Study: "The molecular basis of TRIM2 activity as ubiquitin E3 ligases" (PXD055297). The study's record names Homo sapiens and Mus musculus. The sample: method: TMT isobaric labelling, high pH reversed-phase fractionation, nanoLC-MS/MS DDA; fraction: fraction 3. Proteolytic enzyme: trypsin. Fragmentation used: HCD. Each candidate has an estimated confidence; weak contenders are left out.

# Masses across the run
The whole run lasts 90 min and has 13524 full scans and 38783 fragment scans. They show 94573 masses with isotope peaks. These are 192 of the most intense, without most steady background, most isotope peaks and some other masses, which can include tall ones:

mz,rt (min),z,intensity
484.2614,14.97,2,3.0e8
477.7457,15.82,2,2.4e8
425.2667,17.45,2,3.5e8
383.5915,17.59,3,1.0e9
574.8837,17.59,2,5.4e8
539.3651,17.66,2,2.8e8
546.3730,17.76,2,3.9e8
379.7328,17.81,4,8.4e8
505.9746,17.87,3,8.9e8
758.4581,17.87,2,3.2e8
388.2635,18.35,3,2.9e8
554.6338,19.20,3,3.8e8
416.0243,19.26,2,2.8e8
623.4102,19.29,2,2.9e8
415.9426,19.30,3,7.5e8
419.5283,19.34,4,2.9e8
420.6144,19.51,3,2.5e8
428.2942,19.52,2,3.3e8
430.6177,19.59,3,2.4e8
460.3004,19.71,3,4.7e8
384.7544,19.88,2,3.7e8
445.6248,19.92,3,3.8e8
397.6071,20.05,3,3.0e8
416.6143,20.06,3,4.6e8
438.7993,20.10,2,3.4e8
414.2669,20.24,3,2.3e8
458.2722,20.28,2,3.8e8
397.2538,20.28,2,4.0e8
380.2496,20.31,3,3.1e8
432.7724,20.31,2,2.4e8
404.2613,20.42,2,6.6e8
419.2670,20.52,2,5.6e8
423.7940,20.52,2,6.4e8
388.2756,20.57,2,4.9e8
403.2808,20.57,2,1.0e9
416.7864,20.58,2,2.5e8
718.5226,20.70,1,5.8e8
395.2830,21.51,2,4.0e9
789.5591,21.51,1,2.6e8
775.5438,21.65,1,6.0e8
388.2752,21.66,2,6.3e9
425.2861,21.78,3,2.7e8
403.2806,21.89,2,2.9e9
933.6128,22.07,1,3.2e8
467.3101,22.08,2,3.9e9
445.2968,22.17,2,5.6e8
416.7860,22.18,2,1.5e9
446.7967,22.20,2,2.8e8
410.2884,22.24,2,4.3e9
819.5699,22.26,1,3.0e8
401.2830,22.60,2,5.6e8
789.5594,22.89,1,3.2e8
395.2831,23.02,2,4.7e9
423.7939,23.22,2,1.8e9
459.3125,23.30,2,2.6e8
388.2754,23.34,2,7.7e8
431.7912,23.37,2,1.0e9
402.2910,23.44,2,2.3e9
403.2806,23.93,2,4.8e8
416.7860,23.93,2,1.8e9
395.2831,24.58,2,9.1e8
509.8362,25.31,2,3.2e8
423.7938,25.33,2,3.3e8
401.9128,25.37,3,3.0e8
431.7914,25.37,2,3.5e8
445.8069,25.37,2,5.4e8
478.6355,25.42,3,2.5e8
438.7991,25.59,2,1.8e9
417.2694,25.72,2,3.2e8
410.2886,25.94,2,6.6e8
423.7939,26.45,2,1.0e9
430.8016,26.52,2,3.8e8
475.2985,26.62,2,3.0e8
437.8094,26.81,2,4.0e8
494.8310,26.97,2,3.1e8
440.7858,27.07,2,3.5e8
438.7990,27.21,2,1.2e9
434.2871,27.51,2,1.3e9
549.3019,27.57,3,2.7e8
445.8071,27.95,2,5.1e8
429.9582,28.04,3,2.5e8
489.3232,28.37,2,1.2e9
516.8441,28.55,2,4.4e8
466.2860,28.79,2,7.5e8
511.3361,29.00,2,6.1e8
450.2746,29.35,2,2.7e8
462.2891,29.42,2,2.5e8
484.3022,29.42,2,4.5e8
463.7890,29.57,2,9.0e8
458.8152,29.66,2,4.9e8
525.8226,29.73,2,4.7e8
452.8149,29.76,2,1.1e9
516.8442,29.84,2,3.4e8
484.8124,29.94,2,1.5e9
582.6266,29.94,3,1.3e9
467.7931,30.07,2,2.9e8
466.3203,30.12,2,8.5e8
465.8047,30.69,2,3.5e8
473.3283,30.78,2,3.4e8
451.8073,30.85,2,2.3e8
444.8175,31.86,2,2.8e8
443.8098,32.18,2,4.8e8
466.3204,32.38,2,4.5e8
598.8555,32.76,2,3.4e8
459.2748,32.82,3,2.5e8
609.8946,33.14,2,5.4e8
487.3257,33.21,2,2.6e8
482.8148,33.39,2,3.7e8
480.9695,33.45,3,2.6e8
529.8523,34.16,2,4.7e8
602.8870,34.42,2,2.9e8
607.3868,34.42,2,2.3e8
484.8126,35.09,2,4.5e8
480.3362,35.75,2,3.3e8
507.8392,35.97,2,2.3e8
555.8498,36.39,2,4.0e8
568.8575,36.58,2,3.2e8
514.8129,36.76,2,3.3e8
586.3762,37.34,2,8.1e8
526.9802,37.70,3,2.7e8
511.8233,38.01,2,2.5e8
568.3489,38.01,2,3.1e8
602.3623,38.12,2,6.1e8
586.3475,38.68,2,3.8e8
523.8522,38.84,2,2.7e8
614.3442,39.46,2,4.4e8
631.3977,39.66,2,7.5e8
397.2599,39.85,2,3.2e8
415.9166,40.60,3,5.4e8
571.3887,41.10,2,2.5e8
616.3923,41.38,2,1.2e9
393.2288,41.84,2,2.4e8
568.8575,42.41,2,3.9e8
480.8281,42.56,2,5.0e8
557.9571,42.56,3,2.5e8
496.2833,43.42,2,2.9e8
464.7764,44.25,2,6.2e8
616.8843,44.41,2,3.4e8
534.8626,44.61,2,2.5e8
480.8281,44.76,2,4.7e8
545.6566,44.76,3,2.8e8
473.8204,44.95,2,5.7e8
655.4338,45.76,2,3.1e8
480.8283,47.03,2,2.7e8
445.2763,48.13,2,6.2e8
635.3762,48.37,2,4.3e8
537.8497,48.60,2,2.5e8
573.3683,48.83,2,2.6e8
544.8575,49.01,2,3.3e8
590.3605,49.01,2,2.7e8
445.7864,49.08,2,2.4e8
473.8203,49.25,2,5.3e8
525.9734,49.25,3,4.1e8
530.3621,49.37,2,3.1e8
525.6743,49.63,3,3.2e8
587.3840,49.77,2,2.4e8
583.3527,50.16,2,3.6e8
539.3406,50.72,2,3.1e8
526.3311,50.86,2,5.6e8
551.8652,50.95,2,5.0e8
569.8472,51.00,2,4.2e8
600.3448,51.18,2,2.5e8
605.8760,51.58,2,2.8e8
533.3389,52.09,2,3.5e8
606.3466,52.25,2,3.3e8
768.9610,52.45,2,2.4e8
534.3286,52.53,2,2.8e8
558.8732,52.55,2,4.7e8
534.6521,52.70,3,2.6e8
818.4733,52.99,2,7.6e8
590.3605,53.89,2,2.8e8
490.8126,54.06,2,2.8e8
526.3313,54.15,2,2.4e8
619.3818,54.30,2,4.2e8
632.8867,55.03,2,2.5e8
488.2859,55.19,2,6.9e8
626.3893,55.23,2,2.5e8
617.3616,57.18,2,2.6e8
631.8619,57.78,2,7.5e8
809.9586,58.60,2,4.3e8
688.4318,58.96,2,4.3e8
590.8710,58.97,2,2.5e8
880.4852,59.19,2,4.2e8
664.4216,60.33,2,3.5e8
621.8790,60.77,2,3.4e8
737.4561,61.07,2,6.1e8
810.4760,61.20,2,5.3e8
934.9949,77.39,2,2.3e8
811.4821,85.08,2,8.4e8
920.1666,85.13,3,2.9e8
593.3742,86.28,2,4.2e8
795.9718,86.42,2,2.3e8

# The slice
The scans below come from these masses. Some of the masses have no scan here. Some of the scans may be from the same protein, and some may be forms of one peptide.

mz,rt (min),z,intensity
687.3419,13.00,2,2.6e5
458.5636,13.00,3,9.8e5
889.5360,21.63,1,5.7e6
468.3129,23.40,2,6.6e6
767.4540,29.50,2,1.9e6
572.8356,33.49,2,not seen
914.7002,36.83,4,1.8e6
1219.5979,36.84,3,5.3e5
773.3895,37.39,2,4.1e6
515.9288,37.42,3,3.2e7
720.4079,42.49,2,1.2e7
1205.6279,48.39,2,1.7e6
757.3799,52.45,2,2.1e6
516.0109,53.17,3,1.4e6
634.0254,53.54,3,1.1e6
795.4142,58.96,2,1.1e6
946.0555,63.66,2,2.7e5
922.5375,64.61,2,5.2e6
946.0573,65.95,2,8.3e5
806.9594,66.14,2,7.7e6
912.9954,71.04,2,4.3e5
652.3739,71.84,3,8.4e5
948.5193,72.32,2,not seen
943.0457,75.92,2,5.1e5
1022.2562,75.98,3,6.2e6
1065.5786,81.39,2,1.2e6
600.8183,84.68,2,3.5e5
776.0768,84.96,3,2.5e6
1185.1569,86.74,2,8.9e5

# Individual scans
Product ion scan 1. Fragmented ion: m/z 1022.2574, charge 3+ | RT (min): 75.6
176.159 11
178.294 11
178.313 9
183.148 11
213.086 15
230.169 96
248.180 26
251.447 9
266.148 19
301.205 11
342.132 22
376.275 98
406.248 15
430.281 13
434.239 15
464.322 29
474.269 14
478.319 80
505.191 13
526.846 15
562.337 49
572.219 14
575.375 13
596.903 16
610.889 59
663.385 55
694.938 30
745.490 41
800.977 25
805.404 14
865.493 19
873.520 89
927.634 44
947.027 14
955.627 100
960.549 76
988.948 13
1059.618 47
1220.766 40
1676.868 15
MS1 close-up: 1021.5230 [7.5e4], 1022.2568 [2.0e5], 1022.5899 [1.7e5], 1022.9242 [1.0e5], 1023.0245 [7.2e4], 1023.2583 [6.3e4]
Peaks accounted for:
m/z 955.627: b5
m/z 376.275: y1
m/z 230.169: whole tag
m/z 873.520: y6
m/z 478.319: b5 2+
m/z 960.549: y7
m/z 610.889: b8 2+
m/z 663.385: y4
m/z 562.337: y3
m/z 1059.618: y8
m/z 927.634: a5
m/z 745.490: b3
m/z 1220.766: b8
m/z 694.938: b10 2+
m/z 800.977: b12 2+
m/z 865.493: b13 2+
m/z 266.148: internal PPA
m/z 526.846: b6 2+
m/z 213.086: internal PD
m/z 434.239: internal PPAPA
m/z 1676.868: y13
m/z 947.027: b14 2+
m/z 505.191: internal PDEY
m/z 575.375: b7 2+
m/z 301.205: b1
Putative peptide: (+229.16)-ASK(+229.16)PLPPAPAPDEYLVSPITGEK(+229.16) (99%)
From: Splicing factor 3A subunit 1 (Sf3a1, Q8K4Z5)

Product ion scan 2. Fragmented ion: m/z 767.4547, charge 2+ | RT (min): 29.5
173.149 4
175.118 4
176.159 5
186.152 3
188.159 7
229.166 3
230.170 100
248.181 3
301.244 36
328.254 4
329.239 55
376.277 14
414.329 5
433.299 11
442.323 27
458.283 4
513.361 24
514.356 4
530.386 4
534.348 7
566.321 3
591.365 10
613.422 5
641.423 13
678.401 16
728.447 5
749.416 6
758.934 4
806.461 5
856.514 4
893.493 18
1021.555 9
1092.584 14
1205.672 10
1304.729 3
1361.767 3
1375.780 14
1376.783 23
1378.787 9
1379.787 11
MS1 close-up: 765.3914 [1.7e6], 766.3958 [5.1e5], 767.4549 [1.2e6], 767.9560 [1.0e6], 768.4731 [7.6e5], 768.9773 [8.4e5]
Peaks accounted for:
m/z 230.170: whole tag
m/z 329.239: b1
m/z 301.244: a1
m/z 442.323: b2
m/z 513.361: b3
m/z 893.493: y7
m/z 678.401: y5
m/z 376.277: y1
m/z 1092.584: y9
m/z 641.423: b4
m/z 433.299: y2
m/z 591.365: y4
m/z 1205.672: y10
m/z 1021.555: y8
m/z 534.348: y3
m/z 613.422: a4
m/z 728.447: b5
m/z 806.461: y6
m/z 414.329: a2
m/z 856.514: b6
m/z 758.934: prec-NH3 2+
Putative peptide: (+229.16)-VIAQSQSGTGK(+229.16) (99%)
From: Eukaryotic initiation factor 4A-III (Eif4a3, Q91VC3)

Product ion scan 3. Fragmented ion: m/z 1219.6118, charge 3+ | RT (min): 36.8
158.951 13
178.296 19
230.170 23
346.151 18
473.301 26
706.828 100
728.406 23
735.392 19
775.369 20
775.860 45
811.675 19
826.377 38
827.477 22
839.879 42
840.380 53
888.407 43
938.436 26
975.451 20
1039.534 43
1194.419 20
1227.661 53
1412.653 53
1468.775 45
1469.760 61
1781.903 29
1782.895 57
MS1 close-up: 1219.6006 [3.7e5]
Peaks accounted for:
m/z 706.828: b12 2+
m/z 1782.895: y19 isotope
m/z 1227.661: y13
m/z 1412.653: b12
m/z 840.380: b14 2+ isotope
m/z 1468.775: y16
m/z 1039.534: b7
m/z 888.407: b15 2+
m/z 839.879: b14 2+
m/z 1781.903: y19
m/z 473.301: b2
m/z 230.170: whole tag
m/z 728.406: y8
m/z 827.477: y9
m/z 775.369: b13 2+
Putative peptide: (+229.16)-SRPPEQDGSGGDHEPVPSEPGSPTTTVAATAAAPR isolated at M+1 (90%)
From: Family with sequence similarity 8, member A1 (Fam8a1, Q3URQ4)

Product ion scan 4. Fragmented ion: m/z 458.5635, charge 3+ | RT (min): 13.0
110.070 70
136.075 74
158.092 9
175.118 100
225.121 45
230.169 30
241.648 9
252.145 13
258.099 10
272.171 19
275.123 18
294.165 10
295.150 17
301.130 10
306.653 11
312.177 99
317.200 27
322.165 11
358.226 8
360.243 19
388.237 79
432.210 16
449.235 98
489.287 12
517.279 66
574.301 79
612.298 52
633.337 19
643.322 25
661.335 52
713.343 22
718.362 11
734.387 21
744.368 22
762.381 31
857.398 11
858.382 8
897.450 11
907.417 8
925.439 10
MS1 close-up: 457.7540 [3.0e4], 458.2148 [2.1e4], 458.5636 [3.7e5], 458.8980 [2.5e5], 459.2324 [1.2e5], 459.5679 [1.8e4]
Peaks accounted for:
m/z 175.118: y1
m/z 312.177: y2
m/z 449.235: y3
m/z 388.237: b2
m/z 574.301: b4
m/z 136.075: immonium Y
m/z 110.070: immonium H
m/z 517.279: b3
m/z 612.298: y4
m/z 661.335: b5
m/z 225.121: y3 2+
m/z 762.381: b6
m/z 230.169: whole tag
m/z 317.200: b1
m/z 643.322: b5-H2O
m/z 744.368: b6-H2O
m/z 713.343: y5
m/z 734.387: a6
m/z 360.243: a2
m/z 633.337: a5
m/z 275.123: internal HH
m/z 295.150: y2-NH3
m/z 432.210: y3-NH3
m/z 489.287: a3
m/z 857.398: y7
m/z 306.653: y4 2+
m/z 897.450: a7
m/z 301.130: internal YH
m/z 925.439: b7
m/z 294.165: y2-H2O
m/z 158.092: y1-NH3
Putative peptide: (+229.16)-SAEGSTYHHR (99%)
From: RING finger and transmembrane domain-containing protein 2 (Rnft2, Q3UF64)

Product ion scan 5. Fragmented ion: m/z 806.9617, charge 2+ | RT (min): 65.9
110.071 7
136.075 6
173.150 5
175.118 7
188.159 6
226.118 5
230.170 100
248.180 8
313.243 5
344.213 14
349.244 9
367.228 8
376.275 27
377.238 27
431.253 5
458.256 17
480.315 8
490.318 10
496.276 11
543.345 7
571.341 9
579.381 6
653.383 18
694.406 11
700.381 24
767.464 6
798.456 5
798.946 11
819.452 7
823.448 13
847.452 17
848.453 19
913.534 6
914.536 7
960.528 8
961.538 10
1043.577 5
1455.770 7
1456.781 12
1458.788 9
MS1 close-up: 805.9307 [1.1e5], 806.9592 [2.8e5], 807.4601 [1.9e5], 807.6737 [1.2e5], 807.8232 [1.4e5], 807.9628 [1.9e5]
Peaks accounted for:
m/z 230.170: whole tag
m/z 376.275: y1
m/z 700.381: b4
m/z 653.383: y3
m/z 458.256: b2
m/z 847.452: b5
m/z 344.213: b1
m/z 490.318: y2
m/z 571.341: b3
m/z 960.528: b6
m/z 543.345: a3
m/z 819.452: a5
m/z 913.534: y5
m/z 136.075: immonium Y
Putative peptide: (+229.16)-NNLEFIYNK(+229.16) (99%)
From: Dolichyl-diphosphooligosaccharide--protein glycosyltransferase subunit TUSC3 (Tusc3, Q8BTV1)

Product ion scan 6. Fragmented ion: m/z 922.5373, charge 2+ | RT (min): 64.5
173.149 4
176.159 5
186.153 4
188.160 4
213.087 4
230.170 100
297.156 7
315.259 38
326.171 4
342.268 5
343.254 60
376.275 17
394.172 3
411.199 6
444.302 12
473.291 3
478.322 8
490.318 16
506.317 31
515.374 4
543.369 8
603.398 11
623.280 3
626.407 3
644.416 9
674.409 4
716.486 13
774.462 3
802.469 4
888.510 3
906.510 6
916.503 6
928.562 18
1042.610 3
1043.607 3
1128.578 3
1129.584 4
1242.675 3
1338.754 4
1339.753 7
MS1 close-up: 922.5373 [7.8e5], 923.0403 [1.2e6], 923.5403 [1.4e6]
Peaks accounted for: no assignments
Putative peptide: unknown

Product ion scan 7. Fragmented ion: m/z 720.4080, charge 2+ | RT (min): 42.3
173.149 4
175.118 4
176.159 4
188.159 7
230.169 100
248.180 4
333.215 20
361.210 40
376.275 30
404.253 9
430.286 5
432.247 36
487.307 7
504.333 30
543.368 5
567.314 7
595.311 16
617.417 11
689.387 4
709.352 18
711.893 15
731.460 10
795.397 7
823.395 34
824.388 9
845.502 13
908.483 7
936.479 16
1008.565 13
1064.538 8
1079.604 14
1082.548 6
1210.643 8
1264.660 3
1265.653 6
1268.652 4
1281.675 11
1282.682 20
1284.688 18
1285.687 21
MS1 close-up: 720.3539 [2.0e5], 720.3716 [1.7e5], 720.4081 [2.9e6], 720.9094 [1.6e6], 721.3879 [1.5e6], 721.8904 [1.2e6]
Peaks accounted for:
m/z 230.169: whole tag
m/z 361.210: b1
m/z 432.247: b2
m/z 823.395: b5
m/z 504.333: y2
m/z 376.275: y1
m/z 333.215: a1
m/z 709.352: b4
m/z 936.479: b6
m/z 595.311: b3
m/z 711.893: prec-NH3 2+
m/z 1079.604: y7
m/z 1008.565: y6
m/z 845.502: y5
m/z 617.417: y3
m/z 731.460: y4
m/z 404.253: a2
m/z 1064.538: b7
m/z 908.483: a6
m/z 487.307: y2-NH3
m/z 795.397: a5
m/z 567.314: a3
Putative peptide: (+229.16)-MAYNNIQK(+229.16) (99%)
From: Torsin-1A-interacting protein 1 (Tor1aip1, Q921T2)

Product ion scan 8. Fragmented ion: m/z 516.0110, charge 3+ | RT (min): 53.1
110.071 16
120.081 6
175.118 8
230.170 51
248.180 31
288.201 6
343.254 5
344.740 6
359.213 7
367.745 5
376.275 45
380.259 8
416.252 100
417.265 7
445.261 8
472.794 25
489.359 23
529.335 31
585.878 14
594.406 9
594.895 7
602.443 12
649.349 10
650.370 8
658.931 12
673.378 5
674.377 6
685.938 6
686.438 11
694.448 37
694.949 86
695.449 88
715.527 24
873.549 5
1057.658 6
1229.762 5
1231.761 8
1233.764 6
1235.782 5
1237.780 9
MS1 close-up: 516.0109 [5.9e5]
Peaks accounted for:
m/z 416.252: b3 2+
m/z 230.170: whole tag
m/z 376.275: y1
m/z 529.335: b5 2+
m/z 472.794: b4 2+
m/z 715.527: y4
m/z 489.359: y2
m/z 585.878: b6 2+
m/z 602.443: y3
m/z 594.406: y6 2+
m/z 359.213: b1
m/z 1057.658: b5
Putative peptide: (+229.16)-EK(+229.16)DIIIK(+229.16) (50%); (+229.16)-EK(+229.16)DLLIK(+229.16) (50%)
I/L variants: identical fragment masses.
From: Thyroid hormone receptor interactor 11 (Trip11, B2RY51) (or a close relative)

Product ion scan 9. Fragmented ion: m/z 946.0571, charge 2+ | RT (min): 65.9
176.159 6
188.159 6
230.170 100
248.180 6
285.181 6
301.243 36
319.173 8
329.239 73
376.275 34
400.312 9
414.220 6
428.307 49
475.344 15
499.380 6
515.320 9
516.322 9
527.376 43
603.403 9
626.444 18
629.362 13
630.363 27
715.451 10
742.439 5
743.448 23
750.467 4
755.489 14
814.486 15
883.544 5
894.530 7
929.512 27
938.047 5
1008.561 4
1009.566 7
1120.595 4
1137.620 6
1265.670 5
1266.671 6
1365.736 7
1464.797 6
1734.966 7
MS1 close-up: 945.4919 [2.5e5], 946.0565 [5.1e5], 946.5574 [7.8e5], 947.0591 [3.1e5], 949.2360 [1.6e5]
Peaks accounted for:
m/z 230.170: whole tag
m/z 329.239: b1
m/z 428.307: b2
m/z 527.376: b3
m/z 301.243: a1
m/z 376.275: y1
m/z 626.444: b4
m/z 475.344: y2
m/z 755.489: b5
m/z 603.403: y3
m/z 400.312: a2
m/z 894.530: y6
m/z 1266.671: y9 isotope
m/z 499.380: a3
m/z 1265.670: y9
m/z 883.544: b6
m/z 1008.561: y7
m/z 750.467: y4
Putative peptide: (+229.16)-VVVVEQNGSFQVK(+229.16) (99%)
From: Zinc finger protein 740 (Znf740, Q6NZQ6)

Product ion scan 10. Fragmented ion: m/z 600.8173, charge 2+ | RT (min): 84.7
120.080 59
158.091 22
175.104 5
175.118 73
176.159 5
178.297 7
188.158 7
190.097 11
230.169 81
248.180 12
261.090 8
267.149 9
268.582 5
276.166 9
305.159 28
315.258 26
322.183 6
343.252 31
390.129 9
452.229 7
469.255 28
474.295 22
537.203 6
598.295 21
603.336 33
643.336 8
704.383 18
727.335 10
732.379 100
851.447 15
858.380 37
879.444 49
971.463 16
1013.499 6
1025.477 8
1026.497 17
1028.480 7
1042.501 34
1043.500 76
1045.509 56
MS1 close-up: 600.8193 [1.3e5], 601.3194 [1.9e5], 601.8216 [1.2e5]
Peaks accounted for:
m/z 732.379: b4
m/z 230.169: whole tag
m/z 175.118: y1
m/z 120.080: immonium F
m/z 879.444: b5
m/z 858.380: y6
m/z 603.336: b3
m/z 343.252: b1
m/z 305.159: y2-NH3
m/z 469.255: y3
m/z 315.258: a1
m/z 474.295: b2
m/z 158.091: y1-NH3
m/z 598.295: y4
m/z 704.383: a4
m/z 1026.497: b6
m/z 851.447: a5
m/z 727.335: y5
m/z 390.129: internal MEE
m/z 261.090: internal ME
m/z 452.229: y3-NH3
m/z 322.183: y2
m/z 537.203: internal MEEF
Putative peptide: (+229.16)-LMEEFFR (90%); (+229.16)-IMEEFFR (5%)
I/L variants: identical fragment masses.
From: Dual specificity calcium/calmodulin-dependent 3',5'-cyclic nucleotide phosphodiesterase 1B (Pde1b, Q01065) (or a close relative)

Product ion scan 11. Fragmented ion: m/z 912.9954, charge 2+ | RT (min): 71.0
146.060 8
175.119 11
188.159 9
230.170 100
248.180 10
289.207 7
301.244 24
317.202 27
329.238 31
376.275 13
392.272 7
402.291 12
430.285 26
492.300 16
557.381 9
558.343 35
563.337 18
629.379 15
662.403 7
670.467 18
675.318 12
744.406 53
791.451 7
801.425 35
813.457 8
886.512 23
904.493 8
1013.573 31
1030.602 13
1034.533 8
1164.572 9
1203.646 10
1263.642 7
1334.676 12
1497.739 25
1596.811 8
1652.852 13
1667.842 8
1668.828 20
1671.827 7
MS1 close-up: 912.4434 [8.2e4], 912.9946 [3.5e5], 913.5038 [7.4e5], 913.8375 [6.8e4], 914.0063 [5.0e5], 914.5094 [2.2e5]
Peaks accounted for:
m/z 230.170: whole tag
m/z 329.238: b1
m/z 301.244: a1
m/z 563.337: b3
m/z 492.300: b2
m/z 675.318: y5-NH3
m/z 175.119: y1
m/z 1034.533: y9
m/z 662.403: b4
m/z 791.451: b5
Putative peptide: (+229.16)-VYAVEASAIW(+3.99)QQAR (35%)
From: Protein arginine N-methyltransferase 6 (Prmt6, Q6NZB1), if the peptide is right

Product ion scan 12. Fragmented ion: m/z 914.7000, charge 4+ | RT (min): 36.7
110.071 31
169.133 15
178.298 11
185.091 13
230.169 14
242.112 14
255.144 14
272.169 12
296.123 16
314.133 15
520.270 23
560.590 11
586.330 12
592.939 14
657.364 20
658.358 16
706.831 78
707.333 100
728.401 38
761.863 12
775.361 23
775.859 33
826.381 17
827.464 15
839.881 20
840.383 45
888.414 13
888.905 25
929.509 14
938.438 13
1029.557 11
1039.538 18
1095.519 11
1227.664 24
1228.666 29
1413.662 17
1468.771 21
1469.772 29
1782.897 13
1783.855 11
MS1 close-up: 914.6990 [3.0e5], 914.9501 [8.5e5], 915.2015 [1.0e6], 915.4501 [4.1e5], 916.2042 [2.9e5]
Peaks accounted for:
m/z 707.333: b12 2+ isotope
m/z 706.831: b12 2+
m/z 728.401: y8
m/z 775.859: b13 2+ isotope
m/z 110.071: immonium H
m/z 1228.666: y13 isotope
m/z 1469.772: y16 isotope
m/z 1227.664: y13
m/z 775.361: b13 2+
m/z 520.270: b7 2+
m/z 1468.771: y16
m/z 657.364: y7
m/z 839.881: b14 2+
m/z 1039.538: b7
m/z 296.123: internal PSE-H2O
m/z 827.464: y9
m/z 314.133: internal PSE
m/z 255.144: y2-NH3
m/z 242.112: internal PGS
m/z 230.169: whole tag
m/z 185.091: internal PS
m/z 888.414: b15 2+
m/z 272.169: y2
m/z 586.330: y6
m/z 1029.557: y11
Putative peptide: (+229.16)-SRPPEQDGSGGDHEPVPSEPGSPTTTVAATAAAPR (90%)
From: Family with sequence similarity 8, member A1 (Fam8a1, Q3URQ4)

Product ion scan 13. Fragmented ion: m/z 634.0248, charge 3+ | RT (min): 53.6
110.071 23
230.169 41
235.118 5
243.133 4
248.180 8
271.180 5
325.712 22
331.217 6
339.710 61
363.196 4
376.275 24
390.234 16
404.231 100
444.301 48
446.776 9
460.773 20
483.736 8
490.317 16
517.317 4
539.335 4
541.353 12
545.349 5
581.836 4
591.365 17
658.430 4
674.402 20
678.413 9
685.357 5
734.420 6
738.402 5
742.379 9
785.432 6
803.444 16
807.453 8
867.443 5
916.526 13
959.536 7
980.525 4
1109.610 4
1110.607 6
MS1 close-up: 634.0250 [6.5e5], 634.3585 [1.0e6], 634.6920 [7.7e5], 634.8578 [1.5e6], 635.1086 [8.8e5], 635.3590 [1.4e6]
Peaks accounted for:
m/z 404.231: b5 2+
m/z 339.710: b4 2+
m/z 444.301: b2
m/z 230.169: whole tag
m/z 376.275: y1
m/z 110.071: immonium H
m/z 460.773: b6 2+
m/z 674.402: y4-CH4SO
m/z 591.365: y3
m/z 803.444: y5-CH4SO
m/z 490.317: y2
m/z 916.526: y6-CH4SO
m/z 541.353: b3
m/z 678.413: b4
m/z 807.453: b5
m/z 785.432: y11 2+
m/z 331.217: b1
m/z 867.443: y5
m/z 235.118: internal PH
m/z 738.402: y4
m/z 980.525: y6
m/z 517.317: b7 2+
m/z 581.836: b8 2+
m/z 243.133: internal EI
Putative peptide: (+229.16)-TLPHEILEM(+15.99)TNK(+229.16) (99%)
From: Eukaryotic initiation factor 4A-III (Eif4a3, Q91VC3)

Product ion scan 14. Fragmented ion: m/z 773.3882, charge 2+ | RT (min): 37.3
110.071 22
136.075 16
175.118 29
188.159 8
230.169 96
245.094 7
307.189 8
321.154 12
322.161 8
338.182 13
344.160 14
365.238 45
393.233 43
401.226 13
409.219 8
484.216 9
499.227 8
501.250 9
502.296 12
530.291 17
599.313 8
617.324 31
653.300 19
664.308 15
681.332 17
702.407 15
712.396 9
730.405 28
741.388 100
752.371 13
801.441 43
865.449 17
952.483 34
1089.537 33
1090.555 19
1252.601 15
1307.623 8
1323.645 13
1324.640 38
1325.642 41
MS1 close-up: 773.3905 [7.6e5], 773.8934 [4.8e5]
Peaks accounted for:
m/z 741.388: prec-CH4SO 2+
m/z 230.169: whole tag
m/z 365.238: a1
m/z 801.441: b5
m/z 393.233: b1
m/z 952.483: y8-CH4SO
m/z 617.324: b3
m/z 175.118: y1
m/z 730.405: b4
m/z 110.071: immonium H
m/z 865.449: y7-CH4SO
m/z 681.332: y5-CH4SO
m/z 530.291: b2
m/z 136.075: immonium Y
m/z 702.407: a4
m/z 752.371: y6-CH4SO
m/z 338.182: y2
m/z 401.226: b5 2+
m/z 502.296: a2
m/z 321.154: y2-NH3
m/z 712.396: b4-H2O
m/z 484.216: y3-NH3
m/z 501.250: y3
m/z 409.219: internal HSLA
m/z 599.313: b3-H2O
Putative peptide: (+229.16)-YHSLAPM(+15.99)YYR (99%)
From: Ras-related protein Rab-5C (Rab5c, P35278) (or a close relative)

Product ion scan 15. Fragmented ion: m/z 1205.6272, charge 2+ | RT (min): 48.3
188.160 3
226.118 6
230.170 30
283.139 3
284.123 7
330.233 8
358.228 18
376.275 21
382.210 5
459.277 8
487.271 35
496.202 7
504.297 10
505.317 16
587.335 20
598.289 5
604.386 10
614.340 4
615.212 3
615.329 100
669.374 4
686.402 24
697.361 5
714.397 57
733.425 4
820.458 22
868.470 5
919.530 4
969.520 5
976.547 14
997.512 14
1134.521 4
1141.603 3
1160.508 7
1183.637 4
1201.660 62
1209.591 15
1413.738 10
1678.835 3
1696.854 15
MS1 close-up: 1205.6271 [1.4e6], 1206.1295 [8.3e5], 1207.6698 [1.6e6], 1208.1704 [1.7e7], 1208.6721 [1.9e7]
Peaks accounted for:
m/z 615.329: b3
m/z 1201.660: y9
m/z 714.397: b4
m/z 487.271: b2
m/z 230.170: whole tag
m/z 686.402: a4
m/z 820.458: y5
m/z 376.275: y1
m/z 587.335: a3
m/z 358.228: b1
m/z 505.317: y2
m/z 1696.854: y14
m/z 1209.591: b9
m/z 997.512: b7
m/z 976.547: y7
m/z 604.386: y3
m/z 1413.738: y11
m/z 330.233: a1
m/z 459.277: a2
m/z 496.202: internal PGEPD
m/z 284.123: internal PGE
m/z 226.118: internal PQ
m/z 969.520: a7
m/z 382.210: internal QVPG
m/z 868.470: b6
m/z 919.530: y6
m/z 733.425: y4
m/z 283.139: internal PQG
m/z 1678.835: y14-H2O
Putative peptide: (+229.16)-QEQVPGEPDPQGVSEVEK(+229.16) (99%)
From: Opioid growth factor receptor (Ogfr, Q99PG2)

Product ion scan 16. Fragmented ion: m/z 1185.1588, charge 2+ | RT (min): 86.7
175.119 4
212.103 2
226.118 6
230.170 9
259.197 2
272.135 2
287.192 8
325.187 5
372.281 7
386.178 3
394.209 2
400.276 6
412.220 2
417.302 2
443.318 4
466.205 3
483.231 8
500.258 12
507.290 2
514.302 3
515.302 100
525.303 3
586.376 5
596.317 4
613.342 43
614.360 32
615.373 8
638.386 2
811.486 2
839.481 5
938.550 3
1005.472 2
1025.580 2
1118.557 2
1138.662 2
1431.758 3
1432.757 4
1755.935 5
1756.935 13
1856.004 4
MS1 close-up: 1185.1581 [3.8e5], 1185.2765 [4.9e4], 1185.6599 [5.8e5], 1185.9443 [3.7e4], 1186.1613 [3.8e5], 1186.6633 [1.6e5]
Peaks accounted for:
m/z 515.302: b3
m/z 613.342: y5
m/z 500.258: y4
m/z 230.170: whole tag
m/z 287.192: b1
m/z 483.231: y4-NH3
m/z 372.281: a2
m/z 226.118: internal PQ
m/z 400.276: b2
m/z 839.481: b6
m/z 1755.935: y15
m/z 325.187: internal VPQ
m/z 596.317: y5-NH3
m/z 175.119: y1
m/z 1432.757: y12 isotope
m/z 386.178: y3-NH3
m/z 938.550: b7
m/z 1431.758: y12
m/z 525.303: internal PQVSL
m/z 272.135: y2-NH3
m/z 1005.472: y8
m/z 638.386: internal PQVSLI
m/z 1118.557: y9
m/z 1025.580: b8
m/z 212.103: internal PN
m/z 1138.662: b9
m/z 259.197: a1
m/z 412.220: internal PQVS
m/z 811.486: a6
Putative peptide: (+229.16)-GLDVPQVSLIINYDLPNNR (99%)
From: Eukaryotic initiation factor 4A-III (Eif4a3, Q91VC3)

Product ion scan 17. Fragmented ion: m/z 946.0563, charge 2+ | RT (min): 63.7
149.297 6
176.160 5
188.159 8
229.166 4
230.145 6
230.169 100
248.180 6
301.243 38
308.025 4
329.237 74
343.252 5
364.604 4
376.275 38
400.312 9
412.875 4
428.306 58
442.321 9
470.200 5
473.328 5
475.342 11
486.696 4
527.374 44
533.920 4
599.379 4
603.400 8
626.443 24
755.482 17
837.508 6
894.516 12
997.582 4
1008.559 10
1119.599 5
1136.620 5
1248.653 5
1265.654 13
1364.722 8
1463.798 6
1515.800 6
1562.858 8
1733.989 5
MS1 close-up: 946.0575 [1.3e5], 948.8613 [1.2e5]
Same precursor as scan 9, but 2 min earlier. Shared peaks include that scan's b4, b5, y1, y2, y3, y6, y7 and y9.
Peaks accounted for:
m/z 230.169: whole tag
m/z 329.237: b1
m/z 428.306: b2
m/z 527.374: b3
m/z 376.275: y1
m/z 301.243: a1
m/z 626.443: b4
m/z 755.482: b5
m/z 1265.654: y9
m/z 894.516: y6
m/z 475.342: y2
m/z 1008.559: y7
m/z 400.312: a2
m/z 1364.722: y10
m/z 1562.858: y12
m/z 603.400: y3
m/z 837.508: y5
m/z 1463.798: y11
m/z 1248.653: y9-NH3
m/z 1136.620: y8
m/z 1119.599: y8-NH3
m/z 997.582: b7
Putative peptide: (+229.16)-VVVVEQNGSFQVK(+229.16) (99%)
From: Zinc finger protein 740 (Znf740, Q6NZQ6)

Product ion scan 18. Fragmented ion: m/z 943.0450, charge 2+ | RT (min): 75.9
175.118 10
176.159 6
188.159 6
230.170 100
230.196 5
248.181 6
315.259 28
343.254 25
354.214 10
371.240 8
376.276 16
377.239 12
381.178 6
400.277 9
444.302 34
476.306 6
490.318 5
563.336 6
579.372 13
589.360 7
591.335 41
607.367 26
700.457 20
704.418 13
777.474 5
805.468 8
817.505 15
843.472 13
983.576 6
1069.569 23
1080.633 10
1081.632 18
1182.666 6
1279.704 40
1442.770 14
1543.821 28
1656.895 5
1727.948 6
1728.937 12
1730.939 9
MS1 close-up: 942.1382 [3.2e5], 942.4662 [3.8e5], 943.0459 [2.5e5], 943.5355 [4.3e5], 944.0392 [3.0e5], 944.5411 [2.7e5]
Peaks accounted for:
m/z 230.170: whole tag
m/z 444.302: b2
m/z 315.259: a1
m/z 607.367: b3
m/z 343.254: b1
m/z 817.505: b5
m/z 704.418: b4
m/z 579.372: a3
m/z 354.214: y3-NH3
m/z 175.118: y1
m/z 371.240: y3
m/z 589.360: b3-H2O
Putative peptide: (+229.16)-ITYPLPESLVGNPVR isolated at M+1 (99%)
From: Reelin (RELN, P78509, Homo sapiens)

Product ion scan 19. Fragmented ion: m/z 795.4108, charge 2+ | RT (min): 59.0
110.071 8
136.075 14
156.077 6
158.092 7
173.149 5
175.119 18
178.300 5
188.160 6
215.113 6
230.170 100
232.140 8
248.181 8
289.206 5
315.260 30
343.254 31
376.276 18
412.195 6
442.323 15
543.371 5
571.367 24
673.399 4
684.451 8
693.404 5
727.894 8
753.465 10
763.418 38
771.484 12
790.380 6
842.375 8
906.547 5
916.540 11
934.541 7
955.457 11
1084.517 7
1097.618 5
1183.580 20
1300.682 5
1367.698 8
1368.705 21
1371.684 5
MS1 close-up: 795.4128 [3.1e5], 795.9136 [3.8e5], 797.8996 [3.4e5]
Peaks accounted for:
m/z 230.170: whole tag
m/z 763.418: prec-CH4SO 2+
m/z 343.254: b1
m/z 315.260: a1
m/z 571.367: b3
m/z 1183.580: y10-CH4SO
m/z 175.119: y1
m/z 442.323: b2
m/z 136.075: immonium Y
m/z 771.484: b5
m/z 916.540: b6-H2O
m/z 753.465: b5-H2O
m/z 842.375: y7-CH4SO
m/z 684.451: b4
m/z 232.140: y2
m/z 158.092: y1-NH3
m/z 934.541: b6
m/z 215.113: y2-NH3
m/z 543.371: a3
m/z 906.547: a6
m/z 1097.618: b7
Putative peptide: (+229.16)-IVEISYYNM(+15.99)GR (99%)
From: Brefeldin A-inhibited guanine nucleotide-exchange protein 1 (Arfgef1, G3X9K3)

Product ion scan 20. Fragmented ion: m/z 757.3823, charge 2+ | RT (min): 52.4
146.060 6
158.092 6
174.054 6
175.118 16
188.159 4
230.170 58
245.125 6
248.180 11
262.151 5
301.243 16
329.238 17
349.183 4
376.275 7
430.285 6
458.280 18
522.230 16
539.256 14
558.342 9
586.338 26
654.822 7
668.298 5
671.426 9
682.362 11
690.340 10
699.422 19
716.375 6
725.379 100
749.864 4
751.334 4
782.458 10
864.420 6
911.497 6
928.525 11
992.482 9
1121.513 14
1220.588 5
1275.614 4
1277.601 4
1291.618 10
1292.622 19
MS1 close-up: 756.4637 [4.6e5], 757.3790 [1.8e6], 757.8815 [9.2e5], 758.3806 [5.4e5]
Peaks accounted for:
m/z 725.379: prec-CH4SO 2+
m/z 230.170: whole tag
m/z 586.338: b3
m/z 699.422: b4
m/z 458.280: b2
m/z 329.238: b1
m/z 301.243: a1
m/z 175.118: y1
m/z 522.230: y4-NH3
m/z 539.256: y4
m/z 1121.513: y9-CH4SO
m/z 782.458: b5-CH4SO
m/z 992.482: y8-CH4SO
m/z 671.426: a4
m/z 558.342: a3
m/z 911.497: b6-CH4SO
m/z 158.092: y1-NH3
m/z 864.420: y7-CH4SO
m/z 245.125: y2-NH3
m/z 430.285: a2
m/z 668.298: y5
m/z 262.151: y2
m/z 751.334: y6-CH4SO
m/z 349.183: y3
Putative peptide: (+229.16)-VEQLM(+15.99)EW(+3.99)SSR (90%)
From: Dolichyl-diphosphooligosaccharide--protein glycosyltransferase subunit TUSC3 (Tusc3, Q8BTV1)

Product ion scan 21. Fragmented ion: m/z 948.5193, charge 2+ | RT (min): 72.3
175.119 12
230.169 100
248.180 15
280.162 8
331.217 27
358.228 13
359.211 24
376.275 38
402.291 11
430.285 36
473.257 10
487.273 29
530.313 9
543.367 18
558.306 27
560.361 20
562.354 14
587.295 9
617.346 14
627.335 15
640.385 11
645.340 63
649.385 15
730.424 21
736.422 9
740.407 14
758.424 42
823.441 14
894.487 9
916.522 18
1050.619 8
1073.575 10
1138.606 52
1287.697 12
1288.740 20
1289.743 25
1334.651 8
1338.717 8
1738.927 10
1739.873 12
Peaks accounted for:
m/z 230.169: whole tag
m/z 645.340: b4
m/z 1138.606: y8
m/z 758.424: b5
m/z 376.275: y1
m/z 487.273: b2
m/z 331.217: a1
m/z 558.306: b3
m/z 359.211: b1
m/z 730.424: a5
m/z 649.385: y3
m/z 627.335: b4-H2O
m/z 562.354: y2
m/z 823.441: y5
m/z 617.346: y9-H2O 2+
m/z 740.407: b5-H2O
m/z 1073.575: b8
m/z 736.422: y4
m/z 894.487: y6
m/z 530.313: a3
m/z 1338.717: y10
Putative peptide: (+229.16)-EQASLPFASSSWK(+229.16) (99%)
From: HEAT repeat-containing protein 6 (Heatr6, Q6P1G0)

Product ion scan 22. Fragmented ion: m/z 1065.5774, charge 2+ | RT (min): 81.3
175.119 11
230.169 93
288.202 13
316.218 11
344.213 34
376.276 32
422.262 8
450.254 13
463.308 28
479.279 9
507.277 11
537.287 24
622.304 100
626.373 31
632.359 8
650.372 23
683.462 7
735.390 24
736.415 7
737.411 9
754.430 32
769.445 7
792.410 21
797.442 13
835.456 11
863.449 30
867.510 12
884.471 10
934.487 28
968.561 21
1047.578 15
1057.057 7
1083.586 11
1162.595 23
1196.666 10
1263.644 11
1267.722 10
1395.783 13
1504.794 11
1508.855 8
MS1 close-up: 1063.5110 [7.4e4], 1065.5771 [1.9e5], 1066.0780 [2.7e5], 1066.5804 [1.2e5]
Peaks accounted for:
m/z 622.304: b3
m/z 230.169: whole tag
m/z 344.213: b1
m/z 376.276: y1
m/z 754.430: y4
m/z 626.373: y3
m/z 863.449: b6
m/z 934.487: b7
m/z 463.308: y2
m/z 735.390: b4
m/z 1162.595: b9
m/z 792.410: b5
m/z 968.561: y6
m/z 1047.578: b8
m/z 1395.783: y11
m/z 867.510: y5
m/z 1263.644: b10
m/z 835.456: a6
m/z 1083.586: y7
m/z 316.218: a1
m/z 1504.794: b12
m/z 507.277: b2
m/z 1267.722: y9
m/z 1196.666: y8
m/z 479.279: a2
m/z 737.411: y4-NH3
m/z 1508.855: y12
m/z 1057.057: prec-NH3 2+
m/z 736.415: y4-H2O
Putative peptide: (+229.16)-NYDIGAALDTIQYSK(+229.16) (99%)
From: Sequestosome-1 (Sqstm1, Q64337)

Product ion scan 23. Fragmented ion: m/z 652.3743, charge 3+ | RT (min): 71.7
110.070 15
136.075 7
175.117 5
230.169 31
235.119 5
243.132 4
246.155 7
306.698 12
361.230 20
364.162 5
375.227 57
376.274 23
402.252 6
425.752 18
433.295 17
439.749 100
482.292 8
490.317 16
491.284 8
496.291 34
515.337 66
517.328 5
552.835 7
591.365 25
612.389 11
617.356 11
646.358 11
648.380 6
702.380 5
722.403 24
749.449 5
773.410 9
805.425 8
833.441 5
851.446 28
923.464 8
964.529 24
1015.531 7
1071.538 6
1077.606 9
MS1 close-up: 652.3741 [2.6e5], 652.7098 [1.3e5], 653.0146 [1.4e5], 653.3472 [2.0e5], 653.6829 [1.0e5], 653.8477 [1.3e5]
Compared with scan 13, the neutral mass is about 55.05 Da heavier. The peaks in common include scan 13's y1, y2 and y3.
Peaks accounted for:
m/z 439.749: b6 2+
m/z 515.337: b3
m/z 375.227: b5 2+
m/z 496.291: b7 2+
m/z 230.169: whole tag
m/z 851.446: y5
m/z 591.365: y3
m/z 964.529: y6
m/z 722.403: y4
m/z 376.274: y1
m/z 490.317: y2
m/z 110.070: immonium H
m/z 617.356: b9 2+
m/z 612.389: b4
m/z 1077.606: y7
m/z 552.835: b8 2+
m/z 402.252: b2
m/z 749.449: b5
m/z 235.119: internal PH
m/z 833.441: y5-H2O
m/z 364.162: internal PHE
m/z 243.132: internal EI
Putative peptide: (+229.16)-ATLPHEILEMTNK(+229.16) (99%)
From: Eukaryotic initiation factor 4A-III (Eif4a3, Q91VC3)

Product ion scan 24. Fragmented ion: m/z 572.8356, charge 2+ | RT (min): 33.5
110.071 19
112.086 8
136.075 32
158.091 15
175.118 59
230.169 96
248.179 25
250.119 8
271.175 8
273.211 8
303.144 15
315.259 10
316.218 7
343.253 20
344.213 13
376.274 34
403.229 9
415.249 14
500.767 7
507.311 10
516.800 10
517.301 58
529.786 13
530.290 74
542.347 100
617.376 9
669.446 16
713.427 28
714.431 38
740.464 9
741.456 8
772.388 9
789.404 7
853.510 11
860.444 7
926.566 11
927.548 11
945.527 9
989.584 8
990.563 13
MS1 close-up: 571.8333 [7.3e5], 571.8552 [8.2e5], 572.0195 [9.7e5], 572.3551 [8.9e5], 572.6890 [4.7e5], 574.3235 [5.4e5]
Peaks accounted for: no assignments
Putative peptide: unknown

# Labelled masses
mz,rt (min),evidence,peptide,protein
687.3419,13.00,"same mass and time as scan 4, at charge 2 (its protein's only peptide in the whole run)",(+229.16)-SAEGSTYHHR,Rnft2 (rests on one peptide)
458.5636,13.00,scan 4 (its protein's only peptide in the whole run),(+229.16)-SAEGSTYHHR,Rnft2 (rests on one peptide)
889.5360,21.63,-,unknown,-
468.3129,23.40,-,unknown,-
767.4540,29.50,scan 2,(+229.16)-VIAQSQSGTGK(+229.16),Eif4a3
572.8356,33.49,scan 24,unknown,-
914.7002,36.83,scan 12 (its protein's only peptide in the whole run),(+229.16)-SRPPEQDGSGGDHEPVPSEPGSPTTTVAATAAAPR,Fam8a1 (rests on one peptide)
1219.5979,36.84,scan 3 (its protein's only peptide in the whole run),(+229.16)-SRPPEQDGSGGDHEPVPSEPGSPTTTVAATAAAPR isolated at M+1,Fam8a1 (rests on one peptide)
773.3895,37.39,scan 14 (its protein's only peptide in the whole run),(+229.16)-YHSLAPM(+15.99)YYR,Rab5c (or a close relative) (rests on one peptide)
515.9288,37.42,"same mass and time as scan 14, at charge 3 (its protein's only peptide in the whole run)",(+229.16)-YHSLAPM(+15.99)YYR,Rab5c (or a close relative) (rests on one peptide)
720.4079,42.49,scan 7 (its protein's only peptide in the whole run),(+229.16)-MAYNNIQK(+229.16),Tor1aip1 (rests on one peptide)
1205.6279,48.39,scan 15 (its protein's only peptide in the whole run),(+229.16)-QEQVPGEPDPQGVSEVEK(+229.16),Ogfr (rests on one peptide)
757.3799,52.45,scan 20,(+229.16)-VEQLM(+15.99)EW(+3.99)SSR,Tusc3
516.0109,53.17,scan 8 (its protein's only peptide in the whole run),(+229.16)-EK(+229.16)DIIIK(+229.16) (I or L uncertain),Trip11 (or a close relative) (rests on one peptide)
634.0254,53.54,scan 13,(+229.16)-TLPHEILEM(+15.99)TNK(+229.16),Eif4a3
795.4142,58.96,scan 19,(+229.16)-IVEISYYNM(+15.99)GR,Arfgef1
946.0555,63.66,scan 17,(+229.16)-VVVVEQNGSFQVK(+229.16),Znf740
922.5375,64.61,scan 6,unknown,-
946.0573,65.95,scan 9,(+229.16)-VVVVEQNGSFQVK(+229.16),Znf740
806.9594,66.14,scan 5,(+229.16)-NNLEFIYNK(+229.16),Tusc3
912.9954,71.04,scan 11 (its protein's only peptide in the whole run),(+229.16)-VYAVEASAIW(+3.99)QQAR (only a guess),"Prmt6, if the peptide is right (rests on one peptide)"
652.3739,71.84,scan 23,(+229.16)-ATLPHEILEMTNK(+229.16),Eif4a3
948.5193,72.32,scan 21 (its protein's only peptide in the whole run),(+229.16)-EQASLPFASSSWK(+229.16),Heatr6 (rests on one peptide)
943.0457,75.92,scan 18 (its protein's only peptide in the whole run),(+229.16)-ITYPLPESLVGNPVR isolated at M+1,RELN (rests on one peptide)
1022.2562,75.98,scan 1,(+229.16)-ASK(+229.16)PLPPAPAPDEYLVSPITGEK(+229.16),Sf3a1
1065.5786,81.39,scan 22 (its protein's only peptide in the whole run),(+229.16)-NYDIGAALDTIQYSK(+229.16),Sqstm1 (rests on one peptide)
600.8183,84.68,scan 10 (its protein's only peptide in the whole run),(+229.16)-LMEEFFR,Pde1b (or a close relative) (rests on one peptide)
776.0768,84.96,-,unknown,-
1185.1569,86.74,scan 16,(+229.16)-GLDVPQVSLIINYDLPNNR,Eif4a3

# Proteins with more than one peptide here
- Scans 2, 13, 16 and 23: 4 peptides of Eukaryotic initiation factor 4A-III (Eif4a3, Q91VC3). These scans cover residues 78-88, 219-231 and 340-358 of its 411 residues.
- Scans 5 and 20: 2 peptides of Dolichyl-diphosphooligosaccharide--protein glycosyltransferase subunit TUSC3 (Tusc3, Q8BTV1). These scans cover residues 53-62 and 220-228 of its 347 residues.